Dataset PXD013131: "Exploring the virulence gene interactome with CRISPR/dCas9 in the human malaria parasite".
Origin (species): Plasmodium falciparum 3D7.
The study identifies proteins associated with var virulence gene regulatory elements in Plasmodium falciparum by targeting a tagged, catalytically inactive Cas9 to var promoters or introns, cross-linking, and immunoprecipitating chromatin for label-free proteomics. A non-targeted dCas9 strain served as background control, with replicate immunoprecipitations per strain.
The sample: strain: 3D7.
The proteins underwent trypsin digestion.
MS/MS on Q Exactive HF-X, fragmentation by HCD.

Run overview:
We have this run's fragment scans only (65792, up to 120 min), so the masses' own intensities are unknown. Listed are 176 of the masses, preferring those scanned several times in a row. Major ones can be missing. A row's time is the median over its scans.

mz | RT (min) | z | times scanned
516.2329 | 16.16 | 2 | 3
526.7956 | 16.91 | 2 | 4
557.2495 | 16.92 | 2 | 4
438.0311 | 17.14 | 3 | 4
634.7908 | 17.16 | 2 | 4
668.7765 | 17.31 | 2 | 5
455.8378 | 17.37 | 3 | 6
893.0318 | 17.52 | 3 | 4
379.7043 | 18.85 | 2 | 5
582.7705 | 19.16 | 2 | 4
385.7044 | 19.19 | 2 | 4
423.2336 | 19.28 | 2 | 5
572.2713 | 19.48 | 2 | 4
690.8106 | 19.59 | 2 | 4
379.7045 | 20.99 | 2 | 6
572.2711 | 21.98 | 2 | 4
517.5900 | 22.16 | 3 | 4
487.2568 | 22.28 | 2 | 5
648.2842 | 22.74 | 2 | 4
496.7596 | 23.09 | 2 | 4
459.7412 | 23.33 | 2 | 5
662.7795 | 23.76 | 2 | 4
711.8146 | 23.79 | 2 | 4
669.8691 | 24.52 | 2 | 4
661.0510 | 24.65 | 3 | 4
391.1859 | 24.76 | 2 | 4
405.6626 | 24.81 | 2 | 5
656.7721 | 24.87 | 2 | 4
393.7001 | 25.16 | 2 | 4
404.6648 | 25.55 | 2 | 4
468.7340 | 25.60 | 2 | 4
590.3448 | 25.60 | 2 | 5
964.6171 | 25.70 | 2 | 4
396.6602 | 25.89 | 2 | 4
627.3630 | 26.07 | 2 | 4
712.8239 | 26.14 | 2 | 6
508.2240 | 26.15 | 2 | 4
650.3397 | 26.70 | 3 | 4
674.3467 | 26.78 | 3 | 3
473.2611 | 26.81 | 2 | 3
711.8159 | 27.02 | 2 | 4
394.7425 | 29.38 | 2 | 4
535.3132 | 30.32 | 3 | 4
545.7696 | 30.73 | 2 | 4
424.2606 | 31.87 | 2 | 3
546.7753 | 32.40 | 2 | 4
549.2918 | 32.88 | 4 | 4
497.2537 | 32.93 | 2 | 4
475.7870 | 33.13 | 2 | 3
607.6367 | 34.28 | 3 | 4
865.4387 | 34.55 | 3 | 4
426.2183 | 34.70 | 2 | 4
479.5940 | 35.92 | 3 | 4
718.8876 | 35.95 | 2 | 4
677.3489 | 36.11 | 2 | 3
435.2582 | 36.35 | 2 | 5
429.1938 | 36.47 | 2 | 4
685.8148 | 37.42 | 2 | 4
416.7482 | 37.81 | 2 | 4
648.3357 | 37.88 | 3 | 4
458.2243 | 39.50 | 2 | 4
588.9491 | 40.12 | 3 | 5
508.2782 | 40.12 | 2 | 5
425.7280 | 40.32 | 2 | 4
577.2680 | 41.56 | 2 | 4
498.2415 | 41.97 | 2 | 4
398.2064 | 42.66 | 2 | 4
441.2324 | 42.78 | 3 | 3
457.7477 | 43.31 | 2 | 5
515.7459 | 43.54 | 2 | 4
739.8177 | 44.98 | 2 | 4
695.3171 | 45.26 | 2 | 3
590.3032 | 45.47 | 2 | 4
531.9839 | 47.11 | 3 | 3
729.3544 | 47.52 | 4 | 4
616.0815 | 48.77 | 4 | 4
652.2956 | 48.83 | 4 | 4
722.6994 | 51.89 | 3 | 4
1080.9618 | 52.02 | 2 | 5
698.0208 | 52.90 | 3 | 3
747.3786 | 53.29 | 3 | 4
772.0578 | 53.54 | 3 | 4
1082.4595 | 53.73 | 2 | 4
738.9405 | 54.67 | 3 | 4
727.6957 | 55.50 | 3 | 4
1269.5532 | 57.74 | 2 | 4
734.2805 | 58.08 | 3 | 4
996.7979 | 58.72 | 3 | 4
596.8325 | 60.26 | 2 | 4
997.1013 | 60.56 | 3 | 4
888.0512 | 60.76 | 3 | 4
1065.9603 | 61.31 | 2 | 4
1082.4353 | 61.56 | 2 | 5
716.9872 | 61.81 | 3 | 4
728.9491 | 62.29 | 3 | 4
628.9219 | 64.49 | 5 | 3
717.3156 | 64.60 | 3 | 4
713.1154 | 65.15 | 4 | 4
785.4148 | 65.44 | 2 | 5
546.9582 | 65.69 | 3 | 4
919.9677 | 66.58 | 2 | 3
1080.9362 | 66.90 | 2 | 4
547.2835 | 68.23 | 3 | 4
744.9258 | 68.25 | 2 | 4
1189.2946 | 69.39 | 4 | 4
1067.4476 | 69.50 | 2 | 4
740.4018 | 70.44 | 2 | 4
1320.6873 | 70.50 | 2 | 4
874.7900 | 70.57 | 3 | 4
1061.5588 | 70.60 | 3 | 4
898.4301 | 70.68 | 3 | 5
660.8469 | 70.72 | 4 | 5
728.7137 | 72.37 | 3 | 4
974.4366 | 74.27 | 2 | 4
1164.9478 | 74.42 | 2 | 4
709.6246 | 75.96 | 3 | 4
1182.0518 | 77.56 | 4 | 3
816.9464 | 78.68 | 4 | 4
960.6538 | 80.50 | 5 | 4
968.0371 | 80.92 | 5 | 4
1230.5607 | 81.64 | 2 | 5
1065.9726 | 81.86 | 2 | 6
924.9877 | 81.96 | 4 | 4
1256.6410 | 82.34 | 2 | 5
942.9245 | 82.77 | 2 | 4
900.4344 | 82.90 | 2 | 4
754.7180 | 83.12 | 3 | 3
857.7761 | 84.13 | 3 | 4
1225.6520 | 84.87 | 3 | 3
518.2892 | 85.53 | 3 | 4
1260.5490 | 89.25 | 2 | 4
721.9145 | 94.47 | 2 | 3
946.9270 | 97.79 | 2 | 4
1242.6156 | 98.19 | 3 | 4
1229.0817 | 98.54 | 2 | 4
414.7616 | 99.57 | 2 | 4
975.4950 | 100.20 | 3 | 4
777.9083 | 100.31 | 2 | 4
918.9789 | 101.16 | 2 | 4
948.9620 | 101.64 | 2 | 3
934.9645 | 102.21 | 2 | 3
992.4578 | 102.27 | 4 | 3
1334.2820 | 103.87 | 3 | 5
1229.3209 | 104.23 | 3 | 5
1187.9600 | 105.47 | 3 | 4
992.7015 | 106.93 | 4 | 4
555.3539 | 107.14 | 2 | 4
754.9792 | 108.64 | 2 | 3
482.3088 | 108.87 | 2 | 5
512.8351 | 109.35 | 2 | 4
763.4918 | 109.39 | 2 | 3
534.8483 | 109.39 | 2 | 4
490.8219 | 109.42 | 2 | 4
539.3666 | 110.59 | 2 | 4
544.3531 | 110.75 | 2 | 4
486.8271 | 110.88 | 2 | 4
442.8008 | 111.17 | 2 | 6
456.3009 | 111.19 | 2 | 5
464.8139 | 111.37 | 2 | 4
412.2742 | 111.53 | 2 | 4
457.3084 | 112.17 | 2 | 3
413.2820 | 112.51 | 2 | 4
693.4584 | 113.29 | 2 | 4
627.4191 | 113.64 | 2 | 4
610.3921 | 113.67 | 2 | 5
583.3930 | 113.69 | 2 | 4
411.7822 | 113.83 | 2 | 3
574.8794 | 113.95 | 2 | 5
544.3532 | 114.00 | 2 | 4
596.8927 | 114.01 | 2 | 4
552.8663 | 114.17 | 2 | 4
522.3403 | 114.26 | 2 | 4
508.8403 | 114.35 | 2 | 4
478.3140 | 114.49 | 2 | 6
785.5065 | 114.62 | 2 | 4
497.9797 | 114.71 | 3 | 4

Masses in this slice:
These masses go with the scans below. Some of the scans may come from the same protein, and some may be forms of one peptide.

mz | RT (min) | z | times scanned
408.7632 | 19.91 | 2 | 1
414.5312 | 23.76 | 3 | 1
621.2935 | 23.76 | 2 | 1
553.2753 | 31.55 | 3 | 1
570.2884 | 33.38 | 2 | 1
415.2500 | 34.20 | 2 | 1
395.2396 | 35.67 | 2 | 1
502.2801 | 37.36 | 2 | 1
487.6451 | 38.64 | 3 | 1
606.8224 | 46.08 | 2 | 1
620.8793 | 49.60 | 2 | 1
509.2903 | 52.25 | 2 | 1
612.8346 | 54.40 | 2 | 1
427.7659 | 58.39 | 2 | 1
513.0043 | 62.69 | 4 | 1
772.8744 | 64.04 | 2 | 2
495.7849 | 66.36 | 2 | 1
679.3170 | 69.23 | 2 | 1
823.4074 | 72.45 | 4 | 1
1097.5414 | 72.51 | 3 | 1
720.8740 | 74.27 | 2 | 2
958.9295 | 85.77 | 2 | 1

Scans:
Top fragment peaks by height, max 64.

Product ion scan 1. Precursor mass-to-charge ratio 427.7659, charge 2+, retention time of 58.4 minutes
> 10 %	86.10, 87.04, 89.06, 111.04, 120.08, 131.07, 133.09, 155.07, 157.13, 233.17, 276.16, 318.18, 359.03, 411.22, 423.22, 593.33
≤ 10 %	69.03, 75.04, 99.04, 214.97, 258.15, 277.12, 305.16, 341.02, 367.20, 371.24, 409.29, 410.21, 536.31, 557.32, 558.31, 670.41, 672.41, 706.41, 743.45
Annotated peaks:
immonium L/I	86.10
a2	157.13
y3	371.24
y4	557.32
y5	670.41
Peptide candidates:
  AILWVPR 0.95
From: G-protein associated signal transduction protein, putative (PF3D7_0607400, C6KSS2)
Probably mixed in: FIGIFEK/2 at m/z 427.24, with y2 276.16, b3 318.18, y3 423.22, y5 593.33, y6 706.41

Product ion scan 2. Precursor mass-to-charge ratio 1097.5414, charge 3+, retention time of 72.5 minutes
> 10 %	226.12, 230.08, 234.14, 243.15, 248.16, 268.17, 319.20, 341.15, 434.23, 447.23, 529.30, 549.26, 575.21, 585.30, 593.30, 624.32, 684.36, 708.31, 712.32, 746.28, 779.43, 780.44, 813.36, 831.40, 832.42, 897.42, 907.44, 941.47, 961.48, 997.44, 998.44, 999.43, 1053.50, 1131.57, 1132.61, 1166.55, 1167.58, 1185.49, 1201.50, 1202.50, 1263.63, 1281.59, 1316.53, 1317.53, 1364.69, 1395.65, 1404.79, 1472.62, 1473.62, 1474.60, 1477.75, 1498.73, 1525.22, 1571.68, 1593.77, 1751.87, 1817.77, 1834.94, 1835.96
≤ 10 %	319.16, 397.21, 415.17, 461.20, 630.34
Annotated peaks:
b2-NH3	226.12
y2	234.14
b2	243.15
PTFD internal	461.20
b5	585.30
y5	593.30
b6	684.36
b16++	907.44
b8	941.47
y9	1053.50
y11	1263.63
y12	1364.69
b12-NH3	1395.65
y13	1477.75
Peptide candidates:
  NKENVVQEVQEDKGTDITPLPTFDIMDSK 0.90
From: Cytoadherence linked asexual protein 9 (PF3D7_0935800, Q8I2G2)

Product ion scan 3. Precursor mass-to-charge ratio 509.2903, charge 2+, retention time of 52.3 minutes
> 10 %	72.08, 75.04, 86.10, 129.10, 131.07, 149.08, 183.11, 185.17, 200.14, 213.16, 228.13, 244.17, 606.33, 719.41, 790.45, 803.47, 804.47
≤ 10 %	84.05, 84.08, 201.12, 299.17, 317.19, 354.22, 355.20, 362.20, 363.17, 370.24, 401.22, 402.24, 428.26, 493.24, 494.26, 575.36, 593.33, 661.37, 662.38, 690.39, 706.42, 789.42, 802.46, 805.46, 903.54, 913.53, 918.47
Annotated peaks:
immonium Q-NH3	84.05
immonium K-NH3	84.08
immonium L/I	86.10
y1-H2O	129.10
LS-H2O internal	183.11
a2	200.14
LS internal	201.12
b2	228.13
y2	244.17
b3	299.17
y3-H2O	354.22
y3-NH3	355.20
SFQ internal	363.17
y5	606.33
y6	719.41
y7	790.45
y8	903.54
Peptide candidates:
  NLALSFQPK 0.99
From: Serine hydroxymethyltransferase (SHMT, Q8I566)

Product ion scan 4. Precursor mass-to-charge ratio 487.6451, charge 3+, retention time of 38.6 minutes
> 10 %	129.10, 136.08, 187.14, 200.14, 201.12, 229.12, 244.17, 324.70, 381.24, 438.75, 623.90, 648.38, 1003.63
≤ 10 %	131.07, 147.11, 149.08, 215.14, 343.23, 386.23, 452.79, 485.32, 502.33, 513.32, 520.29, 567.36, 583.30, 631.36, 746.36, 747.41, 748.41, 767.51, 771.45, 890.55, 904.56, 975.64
Annotated peaks:
y1-H2O	129.10
immonium Y	136.08
y1	147.11
a2	187.14
b2	215.14
TIK internal	343.23
y7++	452.79
y10++	623.90
y7	904.56
Peptide candidates:
  TITIKPKYLQKK 0.60
From: Transcription initiation factor IIF subunit alpha (PF3D7_1447200, Q8IL00), if the peptide is right

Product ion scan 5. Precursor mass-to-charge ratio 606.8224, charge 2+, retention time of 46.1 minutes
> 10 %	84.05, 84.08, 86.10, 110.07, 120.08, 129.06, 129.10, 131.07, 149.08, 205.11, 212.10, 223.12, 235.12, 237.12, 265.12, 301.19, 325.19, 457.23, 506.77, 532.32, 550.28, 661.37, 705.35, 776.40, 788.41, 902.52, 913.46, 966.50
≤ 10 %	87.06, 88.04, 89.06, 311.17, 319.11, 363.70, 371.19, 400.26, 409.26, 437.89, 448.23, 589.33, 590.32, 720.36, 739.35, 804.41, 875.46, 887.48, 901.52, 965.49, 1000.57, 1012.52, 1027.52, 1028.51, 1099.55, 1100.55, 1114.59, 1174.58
Annotated peaks:
immonium E-H2O	84.05
immonium L/I	86.10
immonium D	88.04
immonium H	110.07
immonium F	120.08
y7++	457.23
y8++	506.77
y4	532.32
y9++	550.28
y5	661.37
y6	776.40
y7	913.46
y8	1012.52
y9	1099.55
y9 isotope	1100.55
Peptide candidates:
  LSVHDEPFLR 0.99
From: Cytoadherence linked asexual protein 9 (PF3D7_0935800, Q8I2G2)

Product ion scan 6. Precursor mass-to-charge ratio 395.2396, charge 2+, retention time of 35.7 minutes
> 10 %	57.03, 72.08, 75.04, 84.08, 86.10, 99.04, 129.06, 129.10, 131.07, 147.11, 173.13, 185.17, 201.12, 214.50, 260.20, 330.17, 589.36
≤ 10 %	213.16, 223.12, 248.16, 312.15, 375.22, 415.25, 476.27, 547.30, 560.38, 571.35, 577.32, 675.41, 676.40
Annotated peaks:
immonium V	72.08
immonium K-NH3	84.08
immonium L/I	86.10
y1-H2O	129.10
y1	147.11
a2	173.13
VL-CO internal	185.17
b2	201.12
VL internal	213.16
y2	260.20
LTD-H2O internal	312.15
LTD internal	330.17
y3	375.22
b4	415.25
y4	476.27
y5	589.36
Peptide candidates:
  TVLTDIK 0.99
From: RNA (Uracil-5-)methyltransferase, putative (PF3D7_1133800, Q8II27)

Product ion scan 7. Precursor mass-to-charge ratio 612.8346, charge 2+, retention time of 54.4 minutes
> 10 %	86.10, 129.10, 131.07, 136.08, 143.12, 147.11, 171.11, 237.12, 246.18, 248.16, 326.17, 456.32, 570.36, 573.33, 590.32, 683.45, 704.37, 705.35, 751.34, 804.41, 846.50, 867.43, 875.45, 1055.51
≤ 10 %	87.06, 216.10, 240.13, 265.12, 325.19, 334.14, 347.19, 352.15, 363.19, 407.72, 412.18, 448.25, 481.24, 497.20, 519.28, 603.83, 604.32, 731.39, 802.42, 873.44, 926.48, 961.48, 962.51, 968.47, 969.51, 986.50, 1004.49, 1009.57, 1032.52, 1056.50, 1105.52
Annotated peaks:
immonium L/I	86.10
immonium N	87.06
y1-H2O	129.10
immonium Y	136.08
y1	147.11
b2	216.10
y2	246.18
LNP internal	325.19
y4	456.32
y5	570.36
prec-H2O++	603.83
prec-NH3++	604.32
y6	683.45
b6-H2O	751.34
y7	846.50
b8-H2O	961.48
y8	1009.57
Peptide candidates:
  QSYYLNPIVK 0.99
From: RNA (Uracil-5-)methyltransferase, putative (PF3D7_1133800, Q8II27)
Probably mixed in: TLKGETTTEAVDAATAEK/3 at m/z 612.65, with y3 347.19, y5 519.28, y6 590.32, y7 705.35, y8 804.41, y9 875.45, y10 1004.49, b10 1032.52

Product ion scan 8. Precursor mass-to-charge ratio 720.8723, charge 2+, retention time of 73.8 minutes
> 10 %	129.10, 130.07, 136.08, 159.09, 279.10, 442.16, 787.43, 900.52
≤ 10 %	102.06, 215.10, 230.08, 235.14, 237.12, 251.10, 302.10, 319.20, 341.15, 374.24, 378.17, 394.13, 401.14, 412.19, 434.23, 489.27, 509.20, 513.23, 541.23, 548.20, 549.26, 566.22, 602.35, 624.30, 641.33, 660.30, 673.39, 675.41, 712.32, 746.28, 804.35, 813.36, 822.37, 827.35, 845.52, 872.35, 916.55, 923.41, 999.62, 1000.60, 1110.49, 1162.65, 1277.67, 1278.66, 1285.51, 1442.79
Annotated peaks:
y1-H2O	129.10
immonium Y	136.08
DN internal	230.08
a2	251.10
b2	279.10
y3	374.24
DYV internal	378.17
b3	442.16
y4	489.27
a4	513.23
b4	541.23
y5	602.35
y6	673.39
y7	787.43
b7-NH3	822.37
y8	900.52
y10	1162.65
y11	1277.67
Peptide candidates:
  YDYVINALDNIK 0.99
From: SUMO-activating enzyme subunit (PF3D7_1237000, Q8I553)

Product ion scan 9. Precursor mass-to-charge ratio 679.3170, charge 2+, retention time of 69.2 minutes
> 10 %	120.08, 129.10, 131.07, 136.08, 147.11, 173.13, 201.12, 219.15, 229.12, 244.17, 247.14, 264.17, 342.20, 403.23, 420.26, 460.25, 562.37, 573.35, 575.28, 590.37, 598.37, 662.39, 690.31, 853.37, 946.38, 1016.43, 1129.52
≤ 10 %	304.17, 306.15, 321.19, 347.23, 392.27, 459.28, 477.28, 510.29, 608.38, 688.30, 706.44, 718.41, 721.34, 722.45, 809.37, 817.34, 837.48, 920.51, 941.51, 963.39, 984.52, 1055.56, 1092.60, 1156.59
Annotated peaks:
immonium Y	136.08
a2	201.12
b2	229.12
b3	342.20
y3	403.23
y4	460.25
y5	575.28
y6	690.31
y7	853.37
y8	1016.43
y9	1129.52
Peptide candidates:
  DLLYYDDGIDR 0.99
From: Cytoadherence linked asexual protein 9 (PF3D7_0935800, Q8I2G2)

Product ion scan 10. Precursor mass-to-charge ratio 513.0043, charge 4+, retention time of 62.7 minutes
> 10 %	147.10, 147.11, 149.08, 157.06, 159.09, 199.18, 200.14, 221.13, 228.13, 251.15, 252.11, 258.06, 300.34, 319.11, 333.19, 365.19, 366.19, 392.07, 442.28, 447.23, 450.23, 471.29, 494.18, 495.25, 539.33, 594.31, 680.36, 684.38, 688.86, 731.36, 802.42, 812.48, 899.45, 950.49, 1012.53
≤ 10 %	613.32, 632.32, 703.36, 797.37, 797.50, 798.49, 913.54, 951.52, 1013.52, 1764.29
Annotated peaks:
y1	147.11
immonium W	159.09
y2	333.19
LNH internal	365.19
y5++	366.19
y3	447.23
y7++	450.23
y4	594.31
y10++	632.32
y11-NH3++	680.36
y11++	688.86
y5	731.36
y13++	802.42
y7	899.45
y8	1012.53
Peptide candidates:
  NSDENILNHLPAHFNWK 0.99
From: Glutamine-dependent NAD(+) synthetase, putative (PF3D7_0926700, Q8I2P2)

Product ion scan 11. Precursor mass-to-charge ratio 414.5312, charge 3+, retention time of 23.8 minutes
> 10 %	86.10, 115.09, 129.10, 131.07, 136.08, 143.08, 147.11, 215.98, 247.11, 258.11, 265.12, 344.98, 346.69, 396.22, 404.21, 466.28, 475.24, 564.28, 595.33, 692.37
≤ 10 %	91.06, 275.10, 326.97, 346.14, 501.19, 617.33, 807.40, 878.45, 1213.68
Annotated peaks:
AA-CO internal	115.09
y1-H2O	129.10
immonium Y	136.08
AA internal	143.08
y1	147.11
AAD internal	258.11
a2	265.12
b2-H2O	275.10
b3-H2O	346.14
y5++	346.69
y6++	404.21
y3	466.28
y8++	475.24
y4	595.33
y5	692.37
y6	807.40
y7	878.45
Peptide candidates:
  EYAADPEYRK 0.99
From: Glycophorin-binding protein 130 (GBP130, Q8I6U8)

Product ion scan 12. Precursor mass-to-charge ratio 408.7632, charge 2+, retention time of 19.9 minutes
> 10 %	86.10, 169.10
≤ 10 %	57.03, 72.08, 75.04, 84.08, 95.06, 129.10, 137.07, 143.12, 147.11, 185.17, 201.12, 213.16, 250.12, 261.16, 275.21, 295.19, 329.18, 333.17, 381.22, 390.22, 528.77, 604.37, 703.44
Annotated peaks:
immonium V	72.08
immonium K-NH3	84.08
immonium L/I	86.10
y1-H2O	129.10
y1	147.11
a2	185.17
b2	213.16
y2	275.21
y5	604.37
y6	703.44
Peptide candidates:
  IVESIKK 0.80
  LVDITKK 0.10
From: Glutamine-dependent NAD(+) synthetase, putative (PF3D7_0926700, Q8I2P2), if the peptide is right

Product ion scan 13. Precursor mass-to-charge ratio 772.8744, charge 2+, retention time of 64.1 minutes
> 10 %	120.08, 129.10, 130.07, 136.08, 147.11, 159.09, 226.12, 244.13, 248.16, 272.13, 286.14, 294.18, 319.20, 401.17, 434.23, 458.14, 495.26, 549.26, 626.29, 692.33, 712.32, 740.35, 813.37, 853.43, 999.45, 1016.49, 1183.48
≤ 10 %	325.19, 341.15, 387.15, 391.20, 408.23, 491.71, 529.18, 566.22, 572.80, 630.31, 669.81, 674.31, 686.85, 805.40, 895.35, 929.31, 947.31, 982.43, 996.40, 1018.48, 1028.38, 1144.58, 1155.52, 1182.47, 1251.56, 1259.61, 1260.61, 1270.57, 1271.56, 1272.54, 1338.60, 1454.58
Annotated peaks:
immonium F	120.08
y1-H2O	129.10
immonium Y	136.08
y1	147.11
b3	286.14
y2	294.18
y3-NH3	391.20
b4	401.17
y3	408.23
y4	495.26
y9++	572.80
y5	626.29
y10++	630.31
b6-H2O	674.31
y11++	686.85
b6	692.33
y6	740.35
b7	805.40
y7	853.43
y8-NH3	999.45
y8	1016.49
y9	1144.58
b11	1251.56
y10	1259.61
y10 isotope	1260.61
Peptide candidates:
  GDLDKYLNMSNFK 0.99
From: Cytoadherence linked asexual protein 9 (PF3D7_0935800, Q8I2G2)

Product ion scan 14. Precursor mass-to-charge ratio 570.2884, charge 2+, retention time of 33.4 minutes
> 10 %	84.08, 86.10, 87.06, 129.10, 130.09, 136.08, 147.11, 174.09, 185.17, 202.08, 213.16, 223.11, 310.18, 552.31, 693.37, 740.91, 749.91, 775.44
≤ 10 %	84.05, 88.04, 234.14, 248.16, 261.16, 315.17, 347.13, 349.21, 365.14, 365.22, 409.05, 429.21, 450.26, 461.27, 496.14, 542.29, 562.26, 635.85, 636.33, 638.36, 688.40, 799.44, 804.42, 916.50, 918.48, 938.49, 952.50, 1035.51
Annotated peaks:
immonium K-NH3	84.08
immonium L/I	86.10
a1	87.06
y1-H2O	129.10
y1-NH3	130.09
immonium Y	136.08
y1	147.11
a2	174.09
b2	202.08
y2	234.14
SNI internal	315.17
b3-H2O	347.13
b3	365.14
SNIN internal	429.21
y4	461.27
y6	688.40
y7	775.44
y8	938.49
Peptide candidates:
  NSYSNINISK 0.99
From: Pre-mRNA-splicing regulator, putative (PF3D7_1230800, Q8I5B2)

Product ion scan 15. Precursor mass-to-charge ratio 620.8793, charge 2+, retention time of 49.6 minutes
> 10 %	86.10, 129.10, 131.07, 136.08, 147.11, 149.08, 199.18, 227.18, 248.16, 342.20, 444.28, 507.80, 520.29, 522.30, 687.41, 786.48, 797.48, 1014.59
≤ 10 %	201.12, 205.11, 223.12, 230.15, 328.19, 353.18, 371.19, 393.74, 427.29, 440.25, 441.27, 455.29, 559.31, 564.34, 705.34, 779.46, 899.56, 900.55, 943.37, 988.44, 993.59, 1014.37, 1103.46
Annotated peaks:
immonium L/I	86.10
y1-H2O	129.10
y1	147.11
a2	199.18
VT internal	201.12
b2	227.18
y2-H2O	230.15
y2	248.16
DIV internal	328.19
b3	342.20
y7++	393.74
a4	427.29
VKDP internal	440.25
LDIV internal	441.27
y4	444.28
b4	455.29
y9++	507.80
y5	559.31
y10++	564.34
y6	687.41
b7-H2O	779.46
y7	786.48
b7	797.48
y8	899.56
b9	993.59
y9	1014.59
Peptide candidates:
  LLDIVKDPVTK 0.99
From: non-specific serine/threonine protein kinase (PF3D7_1108400, Q8IIR9)

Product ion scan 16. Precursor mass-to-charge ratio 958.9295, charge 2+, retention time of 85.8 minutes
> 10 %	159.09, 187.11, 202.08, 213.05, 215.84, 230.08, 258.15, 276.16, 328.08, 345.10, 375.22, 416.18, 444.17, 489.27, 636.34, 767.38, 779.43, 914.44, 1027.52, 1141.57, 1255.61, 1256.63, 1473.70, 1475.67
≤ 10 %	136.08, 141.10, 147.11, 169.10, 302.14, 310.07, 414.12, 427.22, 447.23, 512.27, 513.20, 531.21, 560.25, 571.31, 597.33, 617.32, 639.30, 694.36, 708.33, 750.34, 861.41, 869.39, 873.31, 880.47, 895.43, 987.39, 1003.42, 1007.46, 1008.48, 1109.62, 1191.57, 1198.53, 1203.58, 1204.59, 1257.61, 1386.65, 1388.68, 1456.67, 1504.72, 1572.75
Annotated peaks:
y1	147.11
VS-H2O internal	169.10
VS internal	187.11
a2	202.08
b2-NH3	213.05
b2	230.08
y2-H2O	258.15
y2	276.16
DVS internal	302.14
b3-NH3	328.08
b3	345.10
y3	375.22
a4	416.18
b4	444.17
y4	489.27
b5-H2O	513.20
b5	531.21
y5	636.34
y6	767.38
b8-NH3	873.31
y7	914.44
b9	1003.42
y8	1027.52
y9	1141.57
y10	1255.61
y11	1386.65
y12-NH3	1456.67
y12	1473.70
y13	1572.75
Peptide candidates:
  NDDVSMNNIFMFNVEK 0.99
From: Cytoadherence linked asexual protein 9 (PF3D7_0935800, Q8I2G2)

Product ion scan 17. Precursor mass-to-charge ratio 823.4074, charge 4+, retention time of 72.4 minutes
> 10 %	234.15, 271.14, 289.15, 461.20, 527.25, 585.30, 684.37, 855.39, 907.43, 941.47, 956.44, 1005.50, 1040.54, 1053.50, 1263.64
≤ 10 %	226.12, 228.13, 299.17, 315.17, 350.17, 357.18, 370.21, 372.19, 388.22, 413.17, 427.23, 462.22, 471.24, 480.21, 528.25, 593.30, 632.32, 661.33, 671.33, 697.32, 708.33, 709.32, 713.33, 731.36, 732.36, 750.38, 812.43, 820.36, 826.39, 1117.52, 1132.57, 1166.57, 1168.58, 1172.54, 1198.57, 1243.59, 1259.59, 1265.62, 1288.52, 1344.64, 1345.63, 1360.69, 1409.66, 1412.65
The same neutral mass as scan 2, in a different charge state and at about the same time. Recurring here: scan 2's b5, b6, b8, b16++, y2, y5, y9 and y11.
Annotated peaks:
b2-NH3	226.12
VQ internal	228.13
y2	234.15
VQE internal	357.18
b3	372.19
PTFD internal	461.20
b8++	471.24
y4	480.21
y9++	527.25
b5	585.30
y5	593.30
y11++	632.32
b6	684.37
y6	708.33
b7	812.43
y7	855.39
b16++	907.43
b8	941.47
y8	956.44
b18-H2O++	1005.50
b9	1040.54
y9	1053.50
y20-NH3++	1117.52
y10	1166.57
b10	1168.58
y11	1263.64
y24-H2O++	1344.64
b12	1412.65
Peptide candidates:
  NKENVVQEVQEDKGTDITPLPTFDIMDSK 0.99
From: Cytoadherence linked asexual protein 9 (PF3D7_0935800, Q8I2G2)

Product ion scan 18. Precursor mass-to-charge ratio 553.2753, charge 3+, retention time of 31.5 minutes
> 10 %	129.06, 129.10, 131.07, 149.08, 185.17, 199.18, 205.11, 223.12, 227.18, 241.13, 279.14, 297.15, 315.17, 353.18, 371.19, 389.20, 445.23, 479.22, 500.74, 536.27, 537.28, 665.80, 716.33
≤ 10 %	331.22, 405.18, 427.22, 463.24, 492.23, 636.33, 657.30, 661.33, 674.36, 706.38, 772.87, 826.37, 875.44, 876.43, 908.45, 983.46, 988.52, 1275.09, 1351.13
Annotated peaks:
a2	199.18
b2	227.18
y2	331.22
y8-NH3++	492.23
y8++	500.74
y11-NH3++	657.30
y11++	665.80
y5	674.36
y12++	716.33
y13++	772.87
y8-NH3	983.46
Peptide candidates:
  ILTNTDPNDDVERR 0.90
From: Glycophorin-binding protein 130 (GBP130, Q8I6U8)

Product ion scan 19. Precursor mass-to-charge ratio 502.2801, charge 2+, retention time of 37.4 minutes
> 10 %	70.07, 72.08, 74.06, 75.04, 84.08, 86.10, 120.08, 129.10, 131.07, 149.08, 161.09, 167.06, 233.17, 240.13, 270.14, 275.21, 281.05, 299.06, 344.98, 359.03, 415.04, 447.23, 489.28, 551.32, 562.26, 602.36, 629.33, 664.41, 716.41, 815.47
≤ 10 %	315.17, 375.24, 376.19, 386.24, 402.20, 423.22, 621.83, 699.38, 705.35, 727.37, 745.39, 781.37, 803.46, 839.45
Annotated peaks:
immonium V	72.08
immonium T	74.06
immonium L/I	86.10
a2	161.09
b3-H2O	270.14
TVN internal	315.17
y3	375.24
b4	402.20
y4	489.28
y5	602.36
b6	629.33
y6-NH3	699.38
y6	716.41
y7	815.47
Peptide candidates:
  STVNINSLR 0.99
From: Pre-mRNA-splicing regulator, putative (PF3D7_1230800, Q8I5B2)

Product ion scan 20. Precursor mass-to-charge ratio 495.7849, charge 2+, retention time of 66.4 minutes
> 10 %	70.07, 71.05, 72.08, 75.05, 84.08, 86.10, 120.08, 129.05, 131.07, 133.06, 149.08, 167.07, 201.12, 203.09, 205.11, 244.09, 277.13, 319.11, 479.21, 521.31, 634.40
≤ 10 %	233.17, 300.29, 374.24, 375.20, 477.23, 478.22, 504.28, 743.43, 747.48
Annotated peaks:
immonium K-NH3	84.08
immonium L/I	86.10
immonium F	120.08
b2	244.09
y3	374.24
LFN internal	375.20
y4-NH3	504.28
y4	521.31
y5	634.40
y6	747.48
Peptide candidates:
  DQILFNLK 0.98
From: RNA (Uracil-5-)methyltransferase, putative (PF3D7_1133800, Q8II27)

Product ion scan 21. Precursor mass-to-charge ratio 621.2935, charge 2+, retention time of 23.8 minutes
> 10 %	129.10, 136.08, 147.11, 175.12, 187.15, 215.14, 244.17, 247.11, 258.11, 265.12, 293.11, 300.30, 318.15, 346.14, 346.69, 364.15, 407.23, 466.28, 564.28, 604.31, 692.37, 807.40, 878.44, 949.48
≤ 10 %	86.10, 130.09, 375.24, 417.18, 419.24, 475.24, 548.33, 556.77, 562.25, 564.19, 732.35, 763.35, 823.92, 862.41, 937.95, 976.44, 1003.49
The same neutral mass as scan 11, in a different charge state and at about the same time. Recurring here: that scan's y1, y3, y5, y5++, y6, y7 and y8++.
Annotated peaks:
y1-H2O	129.10
y1-NH3	130.09
immonium Y	136.08
y1	147.11
AAD internal	258.11
a2	265.12
b2	293.11
b3-H2O	346.14
y5++	346.69
b3	364.15
b4-H2O	417.18
y3	466.28
y8++	475.24
y9++	556.77
y5	692.37
y6	807.40
y7	878.44
y8	949.48
Peptide candidates:
  EYAADPEYRK 0.99
From: Glycophorin-binding protein 130 (GBP130, Q8I6U8)

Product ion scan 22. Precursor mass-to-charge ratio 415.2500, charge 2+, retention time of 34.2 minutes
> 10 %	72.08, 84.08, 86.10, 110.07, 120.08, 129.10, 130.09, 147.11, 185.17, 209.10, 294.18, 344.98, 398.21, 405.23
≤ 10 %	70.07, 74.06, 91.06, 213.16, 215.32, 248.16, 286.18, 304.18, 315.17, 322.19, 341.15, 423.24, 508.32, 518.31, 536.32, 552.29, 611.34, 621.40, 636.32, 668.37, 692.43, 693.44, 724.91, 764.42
Annotated peaks:
immonium T	74.06
immonium K-NH3	84.08
immonium L/I	86.10
immonium H	110.07
immonium F	120.08
y1-H2O	129.10
y1-NH3	130.09
y1	147.11
b2	209.10
ALT internal	286.18
y2	294.18
b3-H2O	304.18
b3	322.19
b4-H2O	405.23
b4	423.24
a5	508.32
b5-H2O	518.31
b5	536.32
y5	621.40
y6	692.43
Peptide candidates:
  HALTLFK 0.99
From: Cytoadherence linked asexual protein 9 (PF3D7_0935800, Q8I2G2)

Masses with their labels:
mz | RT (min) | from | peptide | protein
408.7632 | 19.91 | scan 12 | IVESIKK (uncertain) | Glutamine-dependent NAD(+) synthetase, putative (Q8I2P2), if the peptide is right
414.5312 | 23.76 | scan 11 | EYAADPEYRK | GBP130
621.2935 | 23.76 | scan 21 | EYAADPEYRK | GBP130
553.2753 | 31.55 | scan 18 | ILTNTDPNDDVERR | GBP130
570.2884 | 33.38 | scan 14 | NSYSNINISK | Pre-mRNA-splicing regulator, putative (Q8I5B2)
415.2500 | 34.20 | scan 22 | HALTLFK | Cytoadherence linked asexual protein 9 (Q8I2G2)
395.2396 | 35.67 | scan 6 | TVLTDIK | RNA (Uracil-5-)methyltransferase, putative (Q8II27)
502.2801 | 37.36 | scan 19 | STVNINSLR | Pre-mRNA-splicing regulator, putative (Q8I5B2)
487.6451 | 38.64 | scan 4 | TITIKPKYLQKK (uncertain) | Transcription initiation factor IIF subunit alpha (Q8IL00), if the peptide is right
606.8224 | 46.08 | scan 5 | LSVHDEPFLR | Cytoadherence linked asexual protein 9 (Q8I2G2)
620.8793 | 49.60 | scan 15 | LLDIVKDPVTK | non-specific serine/threonine protein kinase (Q8IIR9)
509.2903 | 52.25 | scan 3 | NLALSFQPK | SHMT
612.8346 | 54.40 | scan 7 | QSYYLNPIVK | RNA (Uracil-5-)methyltransferase, putative (Q8II27)
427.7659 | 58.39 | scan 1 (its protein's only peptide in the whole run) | AILWVPR | G-protein associated signal transduction protein, putative (C6KSS2) (rests on one peptide)
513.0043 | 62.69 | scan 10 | NSDENILNHLPAHFNWK | Glutamine-dependent NAD(+) synthetase, putative (Q8I2P2)
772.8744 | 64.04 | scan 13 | GDLDKYLNMSNFK | Cytoadherence linked asexual protein 9 (Q8I2G2)
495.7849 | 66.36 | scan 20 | DQILFNLK | RNA (Uracil-5-)methyltransferase, putative (Q8II27)
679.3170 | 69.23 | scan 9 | DLLYYDDGIDR | Cytoadherence linked asexual protein 9 (Q8I2G2)
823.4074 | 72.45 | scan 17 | NKENVVQEVQEDKGTDITPLPTFDIMDSK | Cytoadherence linked asexual protein 9 (Q8I2G2)
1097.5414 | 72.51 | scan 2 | NKENVVQEVQEDKGTDITPLPTFDIMDSK | Cytoadherence linked asexual protein 9 (Q8I2G2)
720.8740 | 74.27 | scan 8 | YDYVINALDNIK | SUMO-activating enzyme subunit (Q8I553)
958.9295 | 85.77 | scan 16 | NDDVSMNNIFMFNVEK | Cytoadherence linked asexual protein 9 (Q8I2G2)

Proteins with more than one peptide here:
- Scans 2, 5, 9, 13, 16, 17 and 22: 6 peptides of Cytoadherence linked asexual protein 9 (PF3D7_0935800, Q8I2G2). These scans cover residues 69-81, 776-782, 910-925, 983-992, 1257-1285 and 1313-1323 of its 1340 residues.
- Scans 6, 7 and 20: 3 peptides of RNA (Uracil-5-)methyltransferase, putative (PF3D7_1133800, Q8II27). These scans cover residues 354-361, 411-417 and 526-535 of its 857 residues.
- Scans 11, 18 and 21: 2 peptides of Glycophorin-binding protein 130 (GBP130, Q8I6U8). These scans cover residues 238-247 and 305-318 of its 824 residues.
- Scans 14 and 19: 2 peptides of Pre-mRNA-splicing regulator, putative (PF3D7_1230800, Q8I5B2). These scans cover residues 75-83 and 245-254 of its 584 residues.